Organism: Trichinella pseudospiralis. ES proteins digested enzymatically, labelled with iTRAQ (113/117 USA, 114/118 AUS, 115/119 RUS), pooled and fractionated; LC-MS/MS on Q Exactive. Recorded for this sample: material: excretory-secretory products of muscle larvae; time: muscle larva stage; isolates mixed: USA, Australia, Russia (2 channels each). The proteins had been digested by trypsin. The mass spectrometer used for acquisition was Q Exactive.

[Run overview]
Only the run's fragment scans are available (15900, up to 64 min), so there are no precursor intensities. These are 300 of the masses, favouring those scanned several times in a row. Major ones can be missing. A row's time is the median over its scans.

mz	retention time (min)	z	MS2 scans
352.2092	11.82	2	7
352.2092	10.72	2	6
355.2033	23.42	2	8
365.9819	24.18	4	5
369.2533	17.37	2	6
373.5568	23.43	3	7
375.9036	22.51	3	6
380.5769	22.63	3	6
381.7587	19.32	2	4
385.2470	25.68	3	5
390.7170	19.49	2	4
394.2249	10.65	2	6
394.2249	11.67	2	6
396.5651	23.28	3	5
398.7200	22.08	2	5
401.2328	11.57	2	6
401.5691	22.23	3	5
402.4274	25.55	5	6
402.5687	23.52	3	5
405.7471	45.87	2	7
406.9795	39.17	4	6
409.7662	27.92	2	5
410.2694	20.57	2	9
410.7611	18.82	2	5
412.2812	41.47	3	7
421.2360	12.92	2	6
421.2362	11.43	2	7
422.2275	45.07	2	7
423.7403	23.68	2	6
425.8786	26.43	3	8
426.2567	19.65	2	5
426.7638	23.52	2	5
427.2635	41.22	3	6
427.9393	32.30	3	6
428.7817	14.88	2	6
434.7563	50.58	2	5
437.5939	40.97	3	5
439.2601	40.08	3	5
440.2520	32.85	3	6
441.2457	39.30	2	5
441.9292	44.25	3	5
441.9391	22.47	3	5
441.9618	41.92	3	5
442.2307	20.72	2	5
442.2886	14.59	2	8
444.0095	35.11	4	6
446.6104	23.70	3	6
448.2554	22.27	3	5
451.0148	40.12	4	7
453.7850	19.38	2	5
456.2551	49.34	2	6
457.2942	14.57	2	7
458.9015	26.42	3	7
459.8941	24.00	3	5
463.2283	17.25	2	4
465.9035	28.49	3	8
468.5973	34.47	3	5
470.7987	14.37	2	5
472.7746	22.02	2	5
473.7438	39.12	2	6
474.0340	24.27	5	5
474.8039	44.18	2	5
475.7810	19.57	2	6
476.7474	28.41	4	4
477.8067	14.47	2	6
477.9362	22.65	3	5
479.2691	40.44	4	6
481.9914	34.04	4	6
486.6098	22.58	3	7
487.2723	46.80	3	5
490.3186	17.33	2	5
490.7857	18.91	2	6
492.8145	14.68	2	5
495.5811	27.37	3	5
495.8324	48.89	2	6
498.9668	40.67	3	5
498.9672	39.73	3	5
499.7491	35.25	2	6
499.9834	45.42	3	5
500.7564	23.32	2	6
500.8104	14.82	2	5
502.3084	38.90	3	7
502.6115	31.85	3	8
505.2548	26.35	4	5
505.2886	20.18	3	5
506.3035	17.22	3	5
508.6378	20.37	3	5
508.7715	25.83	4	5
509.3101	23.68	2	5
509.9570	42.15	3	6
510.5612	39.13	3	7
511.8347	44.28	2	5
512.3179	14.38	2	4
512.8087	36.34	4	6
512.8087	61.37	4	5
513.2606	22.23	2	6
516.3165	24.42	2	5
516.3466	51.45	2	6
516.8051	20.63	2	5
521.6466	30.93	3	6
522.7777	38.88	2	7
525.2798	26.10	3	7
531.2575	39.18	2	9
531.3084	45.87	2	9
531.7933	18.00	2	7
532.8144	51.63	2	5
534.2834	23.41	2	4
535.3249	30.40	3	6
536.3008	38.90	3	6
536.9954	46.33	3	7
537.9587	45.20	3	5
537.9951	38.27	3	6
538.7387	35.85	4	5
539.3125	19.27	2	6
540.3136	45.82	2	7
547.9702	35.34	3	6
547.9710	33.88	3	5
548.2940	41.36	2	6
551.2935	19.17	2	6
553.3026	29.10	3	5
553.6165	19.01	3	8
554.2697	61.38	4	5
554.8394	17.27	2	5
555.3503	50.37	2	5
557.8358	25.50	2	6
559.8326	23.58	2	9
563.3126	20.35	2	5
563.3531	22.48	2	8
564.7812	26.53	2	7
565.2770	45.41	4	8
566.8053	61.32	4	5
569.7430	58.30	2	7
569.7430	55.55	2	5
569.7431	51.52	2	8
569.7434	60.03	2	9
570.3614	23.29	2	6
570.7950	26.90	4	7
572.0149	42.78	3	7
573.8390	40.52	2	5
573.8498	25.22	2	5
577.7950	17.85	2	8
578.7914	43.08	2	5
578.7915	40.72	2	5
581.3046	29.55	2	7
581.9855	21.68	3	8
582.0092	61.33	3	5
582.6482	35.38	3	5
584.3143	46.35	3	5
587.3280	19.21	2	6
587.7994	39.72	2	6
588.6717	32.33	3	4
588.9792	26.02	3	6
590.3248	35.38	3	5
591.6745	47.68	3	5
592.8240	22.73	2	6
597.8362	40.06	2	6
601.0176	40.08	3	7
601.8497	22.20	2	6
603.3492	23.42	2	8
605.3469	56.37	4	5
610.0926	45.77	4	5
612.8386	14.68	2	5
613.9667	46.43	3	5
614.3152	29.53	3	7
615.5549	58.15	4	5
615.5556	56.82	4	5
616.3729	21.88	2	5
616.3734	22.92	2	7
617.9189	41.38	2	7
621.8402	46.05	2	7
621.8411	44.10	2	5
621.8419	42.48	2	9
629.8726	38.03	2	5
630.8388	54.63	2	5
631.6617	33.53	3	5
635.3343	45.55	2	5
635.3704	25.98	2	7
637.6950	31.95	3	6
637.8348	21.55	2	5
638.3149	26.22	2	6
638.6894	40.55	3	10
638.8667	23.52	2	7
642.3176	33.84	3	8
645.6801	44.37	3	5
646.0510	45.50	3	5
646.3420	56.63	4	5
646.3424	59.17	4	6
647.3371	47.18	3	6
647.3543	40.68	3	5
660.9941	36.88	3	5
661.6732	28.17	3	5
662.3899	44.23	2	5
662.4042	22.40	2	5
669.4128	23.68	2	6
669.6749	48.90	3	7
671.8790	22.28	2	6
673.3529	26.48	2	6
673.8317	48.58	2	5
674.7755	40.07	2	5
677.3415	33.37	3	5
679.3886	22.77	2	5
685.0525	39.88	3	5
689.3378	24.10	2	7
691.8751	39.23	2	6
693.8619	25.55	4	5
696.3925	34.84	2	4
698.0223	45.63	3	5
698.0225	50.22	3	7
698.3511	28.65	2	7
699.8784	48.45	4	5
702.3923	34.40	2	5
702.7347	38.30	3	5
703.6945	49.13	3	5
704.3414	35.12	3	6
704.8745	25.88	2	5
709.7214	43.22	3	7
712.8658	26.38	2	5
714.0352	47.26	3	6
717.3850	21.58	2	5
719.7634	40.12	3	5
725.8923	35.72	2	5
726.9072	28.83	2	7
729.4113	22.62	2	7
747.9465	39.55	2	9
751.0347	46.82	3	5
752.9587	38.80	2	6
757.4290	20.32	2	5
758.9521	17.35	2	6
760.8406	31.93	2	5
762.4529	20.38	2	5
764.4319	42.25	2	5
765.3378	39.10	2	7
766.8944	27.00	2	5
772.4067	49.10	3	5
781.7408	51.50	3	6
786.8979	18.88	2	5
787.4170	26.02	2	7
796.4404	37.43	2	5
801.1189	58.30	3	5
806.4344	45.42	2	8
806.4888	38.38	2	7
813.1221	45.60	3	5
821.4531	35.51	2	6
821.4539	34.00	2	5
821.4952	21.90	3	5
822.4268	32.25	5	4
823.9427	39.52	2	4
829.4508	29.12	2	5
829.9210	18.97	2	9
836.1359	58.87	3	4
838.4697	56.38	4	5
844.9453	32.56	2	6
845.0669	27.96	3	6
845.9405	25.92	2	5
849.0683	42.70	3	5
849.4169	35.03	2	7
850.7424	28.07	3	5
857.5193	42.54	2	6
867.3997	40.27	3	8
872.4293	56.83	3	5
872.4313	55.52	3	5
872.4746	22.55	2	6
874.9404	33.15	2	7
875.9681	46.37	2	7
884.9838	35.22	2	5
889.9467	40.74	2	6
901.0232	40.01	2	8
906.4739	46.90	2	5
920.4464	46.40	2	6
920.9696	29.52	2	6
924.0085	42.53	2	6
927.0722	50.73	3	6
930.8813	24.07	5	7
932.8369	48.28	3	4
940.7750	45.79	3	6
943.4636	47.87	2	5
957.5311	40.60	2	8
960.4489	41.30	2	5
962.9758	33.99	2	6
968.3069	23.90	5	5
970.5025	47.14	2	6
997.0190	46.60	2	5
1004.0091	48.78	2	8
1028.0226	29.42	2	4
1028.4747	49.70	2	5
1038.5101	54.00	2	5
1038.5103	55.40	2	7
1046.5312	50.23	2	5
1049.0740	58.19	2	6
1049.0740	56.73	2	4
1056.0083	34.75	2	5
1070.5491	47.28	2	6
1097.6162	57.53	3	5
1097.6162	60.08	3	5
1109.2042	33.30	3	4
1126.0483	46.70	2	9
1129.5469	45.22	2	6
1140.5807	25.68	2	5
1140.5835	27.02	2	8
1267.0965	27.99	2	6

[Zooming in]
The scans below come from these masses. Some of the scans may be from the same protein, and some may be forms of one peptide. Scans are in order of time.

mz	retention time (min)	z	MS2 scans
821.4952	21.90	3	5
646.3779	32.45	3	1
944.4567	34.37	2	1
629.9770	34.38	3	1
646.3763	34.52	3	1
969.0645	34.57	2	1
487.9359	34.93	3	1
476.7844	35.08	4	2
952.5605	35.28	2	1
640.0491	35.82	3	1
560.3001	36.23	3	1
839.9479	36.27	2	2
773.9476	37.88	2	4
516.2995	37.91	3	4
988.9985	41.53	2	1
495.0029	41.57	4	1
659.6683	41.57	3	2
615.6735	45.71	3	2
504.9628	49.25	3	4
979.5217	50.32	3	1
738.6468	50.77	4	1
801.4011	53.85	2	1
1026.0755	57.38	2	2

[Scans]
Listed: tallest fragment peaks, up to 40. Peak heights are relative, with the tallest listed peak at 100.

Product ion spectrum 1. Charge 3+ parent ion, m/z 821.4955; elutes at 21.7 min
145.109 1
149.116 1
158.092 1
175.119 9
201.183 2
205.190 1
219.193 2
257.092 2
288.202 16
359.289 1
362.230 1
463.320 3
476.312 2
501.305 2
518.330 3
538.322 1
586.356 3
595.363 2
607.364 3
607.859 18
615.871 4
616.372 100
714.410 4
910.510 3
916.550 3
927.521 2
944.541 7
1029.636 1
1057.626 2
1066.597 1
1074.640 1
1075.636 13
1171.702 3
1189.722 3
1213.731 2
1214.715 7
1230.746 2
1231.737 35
Peak assignments: no ion series assigned
Potential peptides: unassigned

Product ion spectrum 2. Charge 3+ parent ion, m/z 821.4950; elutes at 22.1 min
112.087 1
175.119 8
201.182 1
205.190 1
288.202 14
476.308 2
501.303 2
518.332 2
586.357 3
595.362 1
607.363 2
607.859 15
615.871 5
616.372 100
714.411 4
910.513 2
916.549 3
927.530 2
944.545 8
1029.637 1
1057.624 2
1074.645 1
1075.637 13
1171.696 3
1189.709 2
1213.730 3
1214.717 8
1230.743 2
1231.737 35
Peak assignments: no ion series assigned
Potential peptides: no peptide assigned

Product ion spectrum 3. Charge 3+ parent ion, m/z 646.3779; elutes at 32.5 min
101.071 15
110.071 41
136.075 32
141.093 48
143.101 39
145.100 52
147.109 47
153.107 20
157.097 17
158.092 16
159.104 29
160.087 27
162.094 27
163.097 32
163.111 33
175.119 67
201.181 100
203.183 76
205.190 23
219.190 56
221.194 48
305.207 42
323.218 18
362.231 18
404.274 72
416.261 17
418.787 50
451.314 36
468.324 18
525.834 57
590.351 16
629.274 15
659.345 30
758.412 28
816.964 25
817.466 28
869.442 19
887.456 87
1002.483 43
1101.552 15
Peak assignments:
158.092  y1-NH3
175.119  y1
404.274  b1
416.261  y4
468.324  b3++
525.834  b4++
659.345  y7
758.412  y8
869.442  y9-H2O
887.456  y9
1002.483  y10
1101.552  y11
Potential peptides:
1. (+304.21)-VK(+304.21)VDEVGGEALGR | confident

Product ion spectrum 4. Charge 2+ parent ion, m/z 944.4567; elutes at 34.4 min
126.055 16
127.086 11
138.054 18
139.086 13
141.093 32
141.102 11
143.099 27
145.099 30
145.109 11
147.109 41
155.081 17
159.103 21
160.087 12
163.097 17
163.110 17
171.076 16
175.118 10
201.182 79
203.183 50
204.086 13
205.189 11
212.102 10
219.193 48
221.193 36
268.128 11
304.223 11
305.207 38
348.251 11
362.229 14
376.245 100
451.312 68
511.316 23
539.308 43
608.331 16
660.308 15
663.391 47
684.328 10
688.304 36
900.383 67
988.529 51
Peak assignments:
212.102  int(PN)
305.207  intact tag
348.251  a1
376.245  b1
451.312  y1
511.316  a2
539.308  b2
660.308  a3
663.391  y3
688.304  b3
900.383  b5
988.529  y6
Potential peptides:
1. (+304.21)-AYC(+45.99)PDPNNPDK(+304.21) | likely

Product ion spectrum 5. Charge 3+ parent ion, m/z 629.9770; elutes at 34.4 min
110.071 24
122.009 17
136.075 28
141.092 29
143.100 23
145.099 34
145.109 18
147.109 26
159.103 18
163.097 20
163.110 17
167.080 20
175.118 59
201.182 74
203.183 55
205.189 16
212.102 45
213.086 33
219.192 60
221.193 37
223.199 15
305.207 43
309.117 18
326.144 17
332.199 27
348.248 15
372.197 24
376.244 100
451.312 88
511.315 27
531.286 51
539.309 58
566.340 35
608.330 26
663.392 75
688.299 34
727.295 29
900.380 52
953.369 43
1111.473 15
Peak assignments:
136.075  imm. Y
305.207  intact tag
326.144  int(PNN)
332.199  y3++
348.248  a1
376.244  b1
451.312  y1
511.315  a2
539.309  b2
566.340  y2
663.392  y3
688.299  b3
900.380  b5
1111.473  b7
Potential peptides:
1. (+304.21)-AYC(+45.99)PDPNNPDK(+304.21) | confident

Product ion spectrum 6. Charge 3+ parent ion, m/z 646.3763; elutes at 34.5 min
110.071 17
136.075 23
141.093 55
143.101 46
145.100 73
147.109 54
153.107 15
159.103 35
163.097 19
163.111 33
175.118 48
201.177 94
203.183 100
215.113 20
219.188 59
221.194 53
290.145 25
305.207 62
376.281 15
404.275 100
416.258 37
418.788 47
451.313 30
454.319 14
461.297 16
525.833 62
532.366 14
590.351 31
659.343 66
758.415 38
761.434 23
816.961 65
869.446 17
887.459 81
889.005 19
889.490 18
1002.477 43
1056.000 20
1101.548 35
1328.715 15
The same precursor as scan 3, but 2 min later. Shared peaks include scan 3's b4++, y1, y4, y7, y8, y9, y10 and y11.
Peak assignments:
175.118  y1
215.113  y2-NH3
376.281  a1
404.275  b1
416.258  y4
418.788  b2++
525.833  b4++
590.351  b5++
659.343  y7
758.415  y8
761.434  b9++
869.446  y9-H2O
887.459  y9
1002.477  y10
1101.548  y11
Potential peptides:
1. (+304.21)-VK(+304.21)VDEVGGEALGR | confident

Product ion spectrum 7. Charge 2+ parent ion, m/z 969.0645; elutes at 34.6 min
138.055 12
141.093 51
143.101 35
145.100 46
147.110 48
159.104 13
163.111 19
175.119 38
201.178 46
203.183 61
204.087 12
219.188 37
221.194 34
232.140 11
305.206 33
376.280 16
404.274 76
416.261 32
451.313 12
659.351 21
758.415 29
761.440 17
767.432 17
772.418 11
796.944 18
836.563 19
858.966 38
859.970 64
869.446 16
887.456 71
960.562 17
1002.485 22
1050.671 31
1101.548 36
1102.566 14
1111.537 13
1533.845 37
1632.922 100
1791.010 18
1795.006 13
The same neutral mass as scan 3, in a different charge state, but 2 min later. Shared peaks include that scan's b1, y1, y4, y7, y8, y9, y10 and y11.
Peak assignments:
175.119  y1
232.140  y2
376.280  a1
404.274  b1
416.261  y4
659.351  y7
758.415  y8
761.440  b9++
767.432  y12++
796.944  b10++
869.446  y9-H2O
887.456  y9
960.562  prec-NH3++
1002.485  y10
1050.671  b4
1101.548  y11
1533.845  y12
Potential peptides:
1. (+304.21)-VK(+304.21)VDEVGGEALGR | confident

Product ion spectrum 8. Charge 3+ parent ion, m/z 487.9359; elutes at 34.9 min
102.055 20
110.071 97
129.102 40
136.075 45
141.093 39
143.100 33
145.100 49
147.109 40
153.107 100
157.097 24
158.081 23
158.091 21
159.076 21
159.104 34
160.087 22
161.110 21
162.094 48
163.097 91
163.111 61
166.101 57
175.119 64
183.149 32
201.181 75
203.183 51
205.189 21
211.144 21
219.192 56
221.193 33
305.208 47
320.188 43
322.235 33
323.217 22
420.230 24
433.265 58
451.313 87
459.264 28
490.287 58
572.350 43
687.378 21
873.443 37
Peak assignments:
158.091  y1-NH3
175.119  y1
433.265  b1
459.264  y4
490.287  b2
572.350  y5
687.378  y6
873.443  y8
Potential peptides:
1. (+304.21)-QGVDADINGLR | confident

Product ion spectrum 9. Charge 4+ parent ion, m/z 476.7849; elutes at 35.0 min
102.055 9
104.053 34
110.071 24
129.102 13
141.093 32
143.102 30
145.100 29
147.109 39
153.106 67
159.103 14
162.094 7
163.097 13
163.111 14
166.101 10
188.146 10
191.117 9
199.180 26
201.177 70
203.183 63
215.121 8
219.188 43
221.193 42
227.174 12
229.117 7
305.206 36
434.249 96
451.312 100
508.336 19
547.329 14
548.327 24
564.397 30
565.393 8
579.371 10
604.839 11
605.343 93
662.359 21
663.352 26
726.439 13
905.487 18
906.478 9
Peak assignments:
102.055  imm. E
104.053  imm. M
305.206  intact tag
434.249  b1
451.312  y1
547.329  b2
564.397  y2
605.343  b5++
662.359  b3
663.352  int(DK(+304.21)D)
Potential peptides:
1. (+304.21)-EIDK(+304.21)DMLK(+304.21) | probable

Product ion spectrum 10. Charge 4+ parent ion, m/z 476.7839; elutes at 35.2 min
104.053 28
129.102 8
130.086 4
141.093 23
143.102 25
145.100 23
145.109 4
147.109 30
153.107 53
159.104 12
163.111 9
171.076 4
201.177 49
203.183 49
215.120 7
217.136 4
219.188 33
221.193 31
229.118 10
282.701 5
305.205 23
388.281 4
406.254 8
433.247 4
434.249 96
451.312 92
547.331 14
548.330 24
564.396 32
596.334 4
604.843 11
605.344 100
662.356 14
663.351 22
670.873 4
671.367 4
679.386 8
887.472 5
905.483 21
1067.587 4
The same precursor as scan 9 and at about the same time. Shared peaks include scan 9's b1, b2, b3, b5++, y1 and y2.
Peak assignments:
104.053  imm. M
282.701  y2++
406.254  a1
434.249  b1
451.312  y1
547.331  b2
548.330  int(DK(+304.21))
564.396  y2
596.334  b5-H2O++
605.344  b5++
662.356  b3
663.351  int(DK(+304.21)D)
679.386  y6++
Potential peptides:
1. (+304.21)-EIDK(+304.21)DMLK(+304.21) | probable

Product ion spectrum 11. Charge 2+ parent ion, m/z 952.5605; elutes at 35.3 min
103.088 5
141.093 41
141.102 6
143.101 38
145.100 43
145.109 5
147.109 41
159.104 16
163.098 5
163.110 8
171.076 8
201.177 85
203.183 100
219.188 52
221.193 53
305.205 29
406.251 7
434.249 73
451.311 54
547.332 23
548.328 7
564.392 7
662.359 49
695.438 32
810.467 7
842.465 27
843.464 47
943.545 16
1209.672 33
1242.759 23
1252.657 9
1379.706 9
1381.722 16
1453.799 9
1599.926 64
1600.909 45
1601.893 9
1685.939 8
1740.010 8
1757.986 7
The same neutral mass as scan 10, at another charge and at about the same time. Recurring here: scan 10's b1, b2, b3, y1 and y2.
Peak assignments:
406.251  a1
434.249  b1
451.311  y1
547.332  b2
564.392  y2
662.359  b3
695.438  y3
810.467  y4
943.545  prec-H2O++
1209.672  b5
1242.759  y5
1453.799  b7
Potential peptides:
1. (+304.21)-EIDK(+304.21)DMLK(+304.21) | confident

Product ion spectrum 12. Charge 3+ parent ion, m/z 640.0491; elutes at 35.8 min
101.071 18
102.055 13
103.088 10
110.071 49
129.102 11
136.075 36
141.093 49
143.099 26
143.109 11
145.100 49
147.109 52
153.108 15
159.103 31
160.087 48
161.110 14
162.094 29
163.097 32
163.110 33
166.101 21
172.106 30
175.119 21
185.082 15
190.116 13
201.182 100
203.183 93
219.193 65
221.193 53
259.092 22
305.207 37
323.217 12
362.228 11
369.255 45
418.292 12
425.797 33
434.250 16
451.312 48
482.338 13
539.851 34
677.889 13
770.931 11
Peak assignments:
102.055  imm. E
305.207  intact tag
369.255  b1++
425.797  b2++
451.312  y1
482.338  b3++
539.851  b4++
Potential peptides:
1. (+304.21)-K(+304.21)LIDMEEK(+304.21) | likely

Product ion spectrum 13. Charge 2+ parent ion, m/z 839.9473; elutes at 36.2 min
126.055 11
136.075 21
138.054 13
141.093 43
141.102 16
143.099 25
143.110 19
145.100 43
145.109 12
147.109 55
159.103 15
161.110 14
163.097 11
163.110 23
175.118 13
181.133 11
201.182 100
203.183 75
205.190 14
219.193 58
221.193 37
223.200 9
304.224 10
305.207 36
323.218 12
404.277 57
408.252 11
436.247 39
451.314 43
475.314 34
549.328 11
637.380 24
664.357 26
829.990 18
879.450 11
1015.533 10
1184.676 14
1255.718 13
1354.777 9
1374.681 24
Peak assignments:
136.075  imm. Y
305.207  intact tag
408.252  a1
436.247  b1
451.314  y1
549.328  b2
637.380  y3
664.357  b3
879.450  b5
1015.533  y6
Potential peptides:
1. (+304.21)-MLDTNYGEK(+304.21) | confident

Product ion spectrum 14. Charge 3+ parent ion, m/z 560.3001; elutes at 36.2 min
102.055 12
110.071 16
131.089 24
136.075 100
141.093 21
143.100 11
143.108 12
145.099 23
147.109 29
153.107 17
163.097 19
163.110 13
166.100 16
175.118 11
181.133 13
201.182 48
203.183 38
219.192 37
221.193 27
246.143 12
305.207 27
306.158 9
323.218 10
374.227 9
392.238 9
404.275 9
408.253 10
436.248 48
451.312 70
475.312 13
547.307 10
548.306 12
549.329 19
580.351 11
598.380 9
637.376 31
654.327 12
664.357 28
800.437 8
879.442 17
The same neutral mass as scan 13, at another charge and at about the same time. The peaks in common include scan 13's b1, b2, b3, b5, y1 and y3.
Peak assignments:
102.055  imm. E
136.075  imm. Y
305.207  intact tag
408.253  a1
436.248  b1
451.312  y1
549.329  b2
580.351  y2
637.376  y3
664.357  b3
800.437  y4
879.442  b5
Potential peptides:
1. (+304.21)-MLDTNYGEK(+304.21) | confident

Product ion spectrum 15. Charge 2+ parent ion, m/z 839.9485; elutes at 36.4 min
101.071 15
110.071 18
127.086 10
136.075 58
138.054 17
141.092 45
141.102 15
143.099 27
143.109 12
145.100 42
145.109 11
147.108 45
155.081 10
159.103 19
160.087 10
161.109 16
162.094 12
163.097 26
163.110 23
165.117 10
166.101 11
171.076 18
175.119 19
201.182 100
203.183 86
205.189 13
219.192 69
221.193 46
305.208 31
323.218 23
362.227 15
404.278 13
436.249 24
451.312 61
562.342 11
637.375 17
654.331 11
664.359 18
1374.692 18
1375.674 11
The same precursor as scan 13 and at about the same time. The peaks in common include that scan's b1, b3, y1 and y3.
Peak assignments:
136.075  imm. Y
436.249  b1
451.312  y1
562.342  y2-H2O
637.375  y3
664.359  b3
Potential peptides:
1. (+304.21)-MLDTNYGEK(+304.21) | probable

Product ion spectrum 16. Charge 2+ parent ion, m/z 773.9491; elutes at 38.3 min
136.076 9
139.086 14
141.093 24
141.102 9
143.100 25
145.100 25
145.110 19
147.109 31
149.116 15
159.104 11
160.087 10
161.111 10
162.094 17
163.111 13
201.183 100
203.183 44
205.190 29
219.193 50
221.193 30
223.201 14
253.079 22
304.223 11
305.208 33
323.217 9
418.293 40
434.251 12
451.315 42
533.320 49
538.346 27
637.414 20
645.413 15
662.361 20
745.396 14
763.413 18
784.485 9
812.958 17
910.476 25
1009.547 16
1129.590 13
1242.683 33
Peak assignments:
305.208  intact tag
418.293  b1
451.315  y1
533.320  b2
538.346  y2
637.414  y3
662.361  b3
745.396  b4-H2O
763.413  b4
784.485  y4
910.476  b5
1009.547  b6
1129.590  y7
Potential peptides:
1. (+304.21)-IDETFVSK(+304.21) | confident

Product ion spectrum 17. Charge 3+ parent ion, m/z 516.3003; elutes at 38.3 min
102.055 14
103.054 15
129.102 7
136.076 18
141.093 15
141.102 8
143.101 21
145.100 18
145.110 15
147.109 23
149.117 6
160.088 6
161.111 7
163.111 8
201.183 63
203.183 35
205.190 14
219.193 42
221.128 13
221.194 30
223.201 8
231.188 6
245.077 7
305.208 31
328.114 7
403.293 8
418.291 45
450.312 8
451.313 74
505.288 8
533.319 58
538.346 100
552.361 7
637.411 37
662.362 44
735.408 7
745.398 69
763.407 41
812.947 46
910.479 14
Same neutral mass as scan 16, in a different charge state and at about the same time. Recurring here: that scan's b1, b2, b3, b4, b5, y1, y2 and y3.
Peak assignments:
102.055  imm. E
305.208  intact tag
418.291  b1
451.313  y1
533.319  b2
538.346  y2
637.411  y3
662.362  b3
735.408  a4
745.398  b4-H2O
763.407  b4
910.479  b5
Potential peptides:
1. (+304.21)-IDETFVSK(+304.21) | confident

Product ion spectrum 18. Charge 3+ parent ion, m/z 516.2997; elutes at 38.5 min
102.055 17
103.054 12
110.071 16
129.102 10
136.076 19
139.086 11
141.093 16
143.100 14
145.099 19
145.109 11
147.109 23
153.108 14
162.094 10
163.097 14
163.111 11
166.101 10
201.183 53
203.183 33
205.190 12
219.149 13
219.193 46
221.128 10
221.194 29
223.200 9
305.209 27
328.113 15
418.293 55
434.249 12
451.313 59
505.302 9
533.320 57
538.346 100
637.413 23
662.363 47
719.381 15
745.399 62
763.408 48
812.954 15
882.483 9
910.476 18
The same precursor as scan 17 and at about the same time. The peaks in common include scan 17's b1, b2, b3, b4, b5, y1, y2 and y3.
Peak assignments:
102.055  imm. E
305.209  intact tag
418.293  b1
451.313  y1
533.320  b2
538.346  y2
637.413  y3
662.363  b3
745.399  b4-H2O
763.408  b4
882.483  a5
910.476  b5
Potential peptides:
1. (+304.21)-IDETFVSK(+304.21) | confident

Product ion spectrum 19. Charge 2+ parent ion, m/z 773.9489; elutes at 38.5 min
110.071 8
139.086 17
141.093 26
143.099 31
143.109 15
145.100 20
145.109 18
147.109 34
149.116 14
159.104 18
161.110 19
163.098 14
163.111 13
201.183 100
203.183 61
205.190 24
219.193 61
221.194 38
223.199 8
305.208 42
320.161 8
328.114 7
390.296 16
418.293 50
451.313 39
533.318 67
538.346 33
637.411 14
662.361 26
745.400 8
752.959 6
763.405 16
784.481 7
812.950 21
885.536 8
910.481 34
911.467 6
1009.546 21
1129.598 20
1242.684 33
Same precursor as scan 16 and at about the same time. Shared peaks include that scan's b4, b5, b6, y1, y2, y3, y4 and y7.
Peak assignments:
305.208  intact tag
390.296  a1
418.293  b1
451.313  y1
533.318  b2
538.346  y2
637.411  y3
662.361  b3
745.400  b4-H2O
763.405  b4
784.481  y4
885.536  y5
910.481  b5
1009.546  b6
1129.598  y7
Potential peptides:
1. (+304.21)-IDETFVSK(+304.21) | confident

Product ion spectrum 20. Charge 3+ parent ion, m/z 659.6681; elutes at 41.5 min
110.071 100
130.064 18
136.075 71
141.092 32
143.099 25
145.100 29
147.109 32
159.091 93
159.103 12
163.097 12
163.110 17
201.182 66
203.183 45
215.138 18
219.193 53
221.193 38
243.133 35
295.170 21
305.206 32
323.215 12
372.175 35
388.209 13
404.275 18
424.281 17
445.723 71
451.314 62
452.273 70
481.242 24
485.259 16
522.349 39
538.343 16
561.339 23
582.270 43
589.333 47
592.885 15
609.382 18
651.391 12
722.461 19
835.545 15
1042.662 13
Peak assignments:
110.071  imm. H
136.075  imm. Y
159.091  imm. W
295.170  b2++
388.209  b3++
424.281  a1
445.723  b4++
451.314  y1
452.273  b1
481.242  b5++
522.349  y2
561.339  a2
582.270  b7++
589.333  b2
651.391  y3
Potential peptides:
1. (+304.21)-FHWDASDYEAK(+304.21) | confident

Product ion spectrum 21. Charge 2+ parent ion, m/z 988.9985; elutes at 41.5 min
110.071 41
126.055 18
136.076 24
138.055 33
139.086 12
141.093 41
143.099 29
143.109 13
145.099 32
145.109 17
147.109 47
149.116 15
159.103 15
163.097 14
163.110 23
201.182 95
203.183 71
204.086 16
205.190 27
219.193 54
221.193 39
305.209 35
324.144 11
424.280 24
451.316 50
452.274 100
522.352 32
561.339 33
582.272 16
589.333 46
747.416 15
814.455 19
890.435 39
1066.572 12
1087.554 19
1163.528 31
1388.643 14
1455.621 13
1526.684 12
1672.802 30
The same neutral mass as scan 20, at another charge and at about the same time. Recurring here: that scan's b1, b2, b7++, y1 and y2.
Peak assignments:
110.071  imm. H
136.076  imm. Y
305.209  intact tag
324.144  int(HW)
424.280  a1
451.316  y1
452.274  b1
522.352  y2
561.339  a2
582.272  b7++
589.333  b2
747.416  a3
814.455  y4
890.435  b4
1087.554  y7
1163.528  b7
1388.643  y9
1455.621  b9
1526.684  b10
Potential peptides:
1. (+304.21)-FHWDASDYEAK(+304.21) | confident

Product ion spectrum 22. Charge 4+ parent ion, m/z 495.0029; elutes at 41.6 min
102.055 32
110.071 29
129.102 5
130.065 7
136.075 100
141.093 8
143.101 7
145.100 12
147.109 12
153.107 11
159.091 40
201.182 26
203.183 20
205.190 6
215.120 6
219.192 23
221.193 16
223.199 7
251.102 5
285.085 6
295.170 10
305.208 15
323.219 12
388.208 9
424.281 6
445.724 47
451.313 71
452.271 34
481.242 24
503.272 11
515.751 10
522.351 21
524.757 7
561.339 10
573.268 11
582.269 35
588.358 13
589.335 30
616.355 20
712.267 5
The same neutral mass as scan 20, in a different charge state and at about the same time. Shared peaks include that scan's b2, b2++, b3++, b4++, b5++, b7++, y1 and y2.
Peak assignments:
102.055  imm. E
110.071  imm. H
136.075  imm. Y
159.091  imm. W
295.170  b2++
305.208  intact tag
388.208  b3++
424.281  a1
445.724  b4++
451.313  y1
452.271  b1
481.242  b5++
515.751  b6-H2O++
522.351  y2
524.757  b6++
561.339  a2
573.268  b7-H2O++
582.269  b7++
589.335  b2
Potential peptides:
1. (+304.21)-FHWDASDYEAK(+304.21) | confident

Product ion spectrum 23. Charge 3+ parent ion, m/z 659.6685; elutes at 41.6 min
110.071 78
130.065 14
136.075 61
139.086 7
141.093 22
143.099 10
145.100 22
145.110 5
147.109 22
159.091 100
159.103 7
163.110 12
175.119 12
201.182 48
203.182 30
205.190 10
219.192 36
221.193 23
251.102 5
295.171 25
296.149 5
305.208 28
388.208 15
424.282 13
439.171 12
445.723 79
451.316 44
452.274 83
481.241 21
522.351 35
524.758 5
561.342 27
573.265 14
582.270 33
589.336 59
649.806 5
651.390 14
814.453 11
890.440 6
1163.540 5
Same neutral mass as scan 22, in a different charge state and at about the same time. Shared peaks include scan 22's b2++, b3++, b4++, b5++, b6++, b7++, y1 and y2.
Peak assignments:
110.071  imm. H
136.075  imm. Y
159.091  imm. W
295.171  b2++
305.208  intact tag
388.208  b3++
424.282  a1
439.171  int(HWD)
445.723  b4++
451.316  y1
452.274  b1
481.241  b5++
522.351  y2
524.758  b6++
561.342  a2
573.265  b7-H2O++
582.270  b7++
589.336  b2
651.390  y3
814.453  y4
890.440  b4
1163.540  b7
Potential peptides:
1. (+304.21)-FHWDASDYEAK(+304.21) | confident

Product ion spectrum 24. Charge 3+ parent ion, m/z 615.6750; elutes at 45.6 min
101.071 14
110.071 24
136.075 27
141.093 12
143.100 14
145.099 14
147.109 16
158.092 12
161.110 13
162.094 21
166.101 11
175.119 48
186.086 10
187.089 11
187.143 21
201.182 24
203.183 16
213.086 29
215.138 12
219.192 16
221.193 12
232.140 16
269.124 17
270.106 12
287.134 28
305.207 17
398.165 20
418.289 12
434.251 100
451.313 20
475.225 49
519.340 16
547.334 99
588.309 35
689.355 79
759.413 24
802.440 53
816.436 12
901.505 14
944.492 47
Peak assignments:
101.071  imm. Q
158.092  y1-NH3
175.119  y1
186.086  int(GQ)
187.143  int(IT-CO)
213.086  int(PD)
215.138  int(IT)
270.106  int(PDG)
287.134  y2-NH3
398.165  int(PDGQ)
434.251  b1
475.225  y4
519.340  a2
547.334  b2
588.309  y5
689.355  y6
759.413  b4
802.440  y7
816.436  b5
901.505  y8
944.492  b6
Potential peptides:
1. (+304.21)-ELPDGQVITIGNER | probable

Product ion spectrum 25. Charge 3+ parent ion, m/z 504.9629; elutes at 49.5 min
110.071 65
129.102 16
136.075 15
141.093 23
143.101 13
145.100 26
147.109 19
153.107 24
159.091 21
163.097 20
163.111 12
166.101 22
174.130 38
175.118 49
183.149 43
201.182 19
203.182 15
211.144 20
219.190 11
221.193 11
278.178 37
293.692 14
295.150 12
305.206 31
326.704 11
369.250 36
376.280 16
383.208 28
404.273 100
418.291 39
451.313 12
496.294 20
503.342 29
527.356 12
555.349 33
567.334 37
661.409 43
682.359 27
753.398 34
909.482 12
Peak assignments:
110.071  imm. H
175.118  y1
295.150  y2-NH3
376.280  a1
383.208  y3
404.273  b1
496.294  y4
503.342  b2
567.334  y5
661.409  b4
682.359  y6
753.398  y7
909.482  y9
Potential peptides:
1. (+304.21)-VVTGVAN(+0.98)ALAHR | confident

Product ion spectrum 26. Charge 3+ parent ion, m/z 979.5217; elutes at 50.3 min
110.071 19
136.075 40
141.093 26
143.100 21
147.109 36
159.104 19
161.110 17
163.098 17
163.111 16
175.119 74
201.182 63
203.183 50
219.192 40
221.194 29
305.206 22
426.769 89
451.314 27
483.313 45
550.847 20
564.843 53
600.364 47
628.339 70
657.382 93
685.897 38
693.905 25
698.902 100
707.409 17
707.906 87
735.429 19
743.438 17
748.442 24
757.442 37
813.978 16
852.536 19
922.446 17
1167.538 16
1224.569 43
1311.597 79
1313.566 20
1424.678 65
Peak assignments:
136.075  imm. Y
175.119  y1
426.769  b2++
483.313  b3++
564.843  b4++
600.364  b5++
628.339  y6
657.382  b6++
698.902  b7-H2O++
707.906  b7++
748.442  b8-H2O++
757.442  b8++
813.978  b9++
852.536  b2
Potential peptides:
1. (+304.21)-K(+304.21)DLYANTVLSGGTTMFPGIADR selected as M+1 | probable

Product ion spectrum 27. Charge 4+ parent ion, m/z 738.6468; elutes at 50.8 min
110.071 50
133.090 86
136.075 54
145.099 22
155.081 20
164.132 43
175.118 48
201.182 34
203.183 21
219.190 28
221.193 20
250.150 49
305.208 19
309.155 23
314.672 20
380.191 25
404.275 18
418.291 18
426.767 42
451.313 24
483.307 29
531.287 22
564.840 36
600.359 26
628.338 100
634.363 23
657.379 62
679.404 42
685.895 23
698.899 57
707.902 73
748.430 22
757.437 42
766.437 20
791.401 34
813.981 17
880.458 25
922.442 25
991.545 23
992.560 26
Peak assignments:
136.075  imm. Y
155.081  int(PG)
175.118  y1
305.208  intact tag
314.672  y6++
426.767  b2++
483.307  b3++
531.287  y5
564.840  b4++
600.359  b5++
628.338  y6
657.379  b6++
698.899  b7-H2O++
707.902  b7++
748.430  b8-H2O++
757.437  b8++
813.981  b9++
922.442  y8
Potential peptides:
1. (+304.21)-K(+304.21)DLYANTVLSGGTTM(+15.99)FPGIADR | confident

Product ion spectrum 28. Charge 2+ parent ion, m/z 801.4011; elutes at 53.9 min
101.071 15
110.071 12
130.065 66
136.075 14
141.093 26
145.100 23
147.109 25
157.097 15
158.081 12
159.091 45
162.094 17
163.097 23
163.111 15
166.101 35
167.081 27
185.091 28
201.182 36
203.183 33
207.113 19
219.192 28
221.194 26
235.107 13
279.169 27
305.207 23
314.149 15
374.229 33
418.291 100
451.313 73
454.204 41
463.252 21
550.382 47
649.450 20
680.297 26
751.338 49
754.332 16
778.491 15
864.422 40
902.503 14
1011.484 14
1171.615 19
Peak assignments:
101.071  imm. Q
279.169  y2
454.204  b1
463.252  y4
680.297  b3
751.338  b4
864.422  b5
1011.484  b6
Potential peptides:
1. (+304.21)-C(+45.99)PEALFQPSFL | confident

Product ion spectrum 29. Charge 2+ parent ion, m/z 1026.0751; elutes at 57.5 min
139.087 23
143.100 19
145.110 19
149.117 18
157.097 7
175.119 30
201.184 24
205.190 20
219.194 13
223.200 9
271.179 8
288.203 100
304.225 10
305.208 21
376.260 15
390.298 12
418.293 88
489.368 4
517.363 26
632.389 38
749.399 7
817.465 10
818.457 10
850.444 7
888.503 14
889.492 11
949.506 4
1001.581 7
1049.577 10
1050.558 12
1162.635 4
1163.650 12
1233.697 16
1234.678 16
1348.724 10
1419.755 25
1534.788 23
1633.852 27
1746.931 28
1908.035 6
Peak assignments:
175.119  y1
271.179  y2-NH3
288.203  y2
489.368  a2
517.363  b2
632.389  b3
817.465  y7
888.503  y8
1049.577  b6-NH3
1163.650  b7
1234.678  b8
1419.755  y12
1534.788  y13
1633.852  b12-NH3
1746.931  b13-NH3
Potential peptides:
1. (+304.21)-VLN(+0.98)RDYPATAPM(+15.99)ILR | unlikely
2. (+304.21)-VLNRDYPATAPM(+15.99)ILR selected as M+1 | unlikely
Deamidation and a 13C precursor both add about 1 Da.

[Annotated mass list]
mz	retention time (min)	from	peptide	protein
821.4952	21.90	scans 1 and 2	unknown	-
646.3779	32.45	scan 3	(+304.21)-VK(+304.21)VDEVGGEALGR	Hemoglobin fetal subunit beta (P02081) of Bos taurus (or a close relative), a contaminant
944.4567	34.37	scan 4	(+304.21)-AYC(+45.99)PDPNNPDK(+304.21) (uncertain)	Pcmt1, if the peptide is right
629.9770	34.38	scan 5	(+304.21)-AYC(+45.99)PDPNNPDK(+304.21)	Pcmt1
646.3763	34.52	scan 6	(+304.21)-VK(+304.21)VDEVGGEALGR	Hemoglobin fetal subunit beta (P02081) of Bos taurus (or a close relative), a contaminant
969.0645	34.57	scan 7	(+304.21)-VK(+304.21)VDEVGGEALGR	Hemoglobin fetal subunit beta (P02081) of Bos taurus (or a close relative), a contaminant
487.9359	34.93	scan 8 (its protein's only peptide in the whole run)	(+304.21)-QGVDADINGLR	KRT9 of Homo sapiens (or a close relative), a contaminant (rests on one peptide)
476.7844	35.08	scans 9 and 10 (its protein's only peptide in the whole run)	(+304.21)-EIDK(+304.21)DMLK(+304.21)	ndx-6 (rests on one peptide)
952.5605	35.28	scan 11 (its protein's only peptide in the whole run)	(+304.21)-EIDK(+304.21)DMLK(+304.21)	ndx-6 (rests on one peptide)
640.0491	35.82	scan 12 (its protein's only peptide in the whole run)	(+304.21)-K(+304.21)LIDMEEK(+304.21) (uncertain)	F46H5.3, if the peptide is right (rests on one peptide)
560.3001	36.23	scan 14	(+304.21)-MLDTNYGEK(+304.21)	clp-1
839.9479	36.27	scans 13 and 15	(+304.21)-MLDTNYGEK(+304.21)	clp-1
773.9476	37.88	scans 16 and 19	(+304.21)-IDETFVSK(+304.21)	Pcmt1
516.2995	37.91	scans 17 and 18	(+304.21)-IDETFVSK(+304.21)	Pcmt1
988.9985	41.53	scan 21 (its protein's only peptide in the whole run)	(+304.21)-FHWDASDYEAK(+304.21)	Nid1 (rests on one peptide)
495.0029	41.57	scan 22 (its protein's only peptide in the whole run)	(+304.21)-FHWDASDYEAK(+304.21)	Nid1 (rests on one peptide)
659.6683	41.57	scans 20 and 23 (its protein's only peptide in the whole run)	(+304.21)-FHWDASDYEAK(+304.21)	Nid1 (rests on one peptide)
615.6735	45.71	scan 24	(+304.21)-ELPDGQVITIGNER	Act5C
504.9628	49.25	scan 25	(+304.21)-VVTGVAN(+0.98)ALAHR	Hemoglobin fetal subunit beta (P02081) of Bos taurus (or a close relative), a contaminant
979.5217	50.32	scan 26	(+304.21)-K(+304.21)DLYANTVLSGGTTMFPGIADR selected as M+1	a variant or close relative of Act5C
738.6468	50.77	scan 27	(+304.21)-K(+304.21)DLYANTVLSGGTTM(+15.99)FPGIADR	a variant or close relative of Act5C
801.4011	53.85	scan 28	(+304.21)-C(+45.99)PEALFQPSFL	Act5C
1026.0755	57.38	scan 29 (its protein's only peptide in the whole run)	(+304.21)-VLN(+0.98)RDYPATAPM(+15.99)ILR (only a guess)	Brca2, if the peptide is right (rests on one peptide)

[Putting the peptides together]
- Scans 3, 6, 7 and 25: 2 peptides of Hemoglobin fetal subunit beta (P02081, Bos taurus), a common contaminant. These scans cover residues 17-29 and 132-143 of its 145 residues.
- Scans 5, 16, 17, 18 and 19: 2 peptides of Protein-L-isoaspartate(D-aspartate) O-methyltransferase (Pcmt1, A0A0V1FCW9). These scans cover residues 264-274 and 294-301 of its 511 residues. Scan 4 may belong here too.
- Scans 24, 26, 27 and 28: 3 peptides of Actin-5C (Act5C, A0A0V0XJI8) or of its close relatives.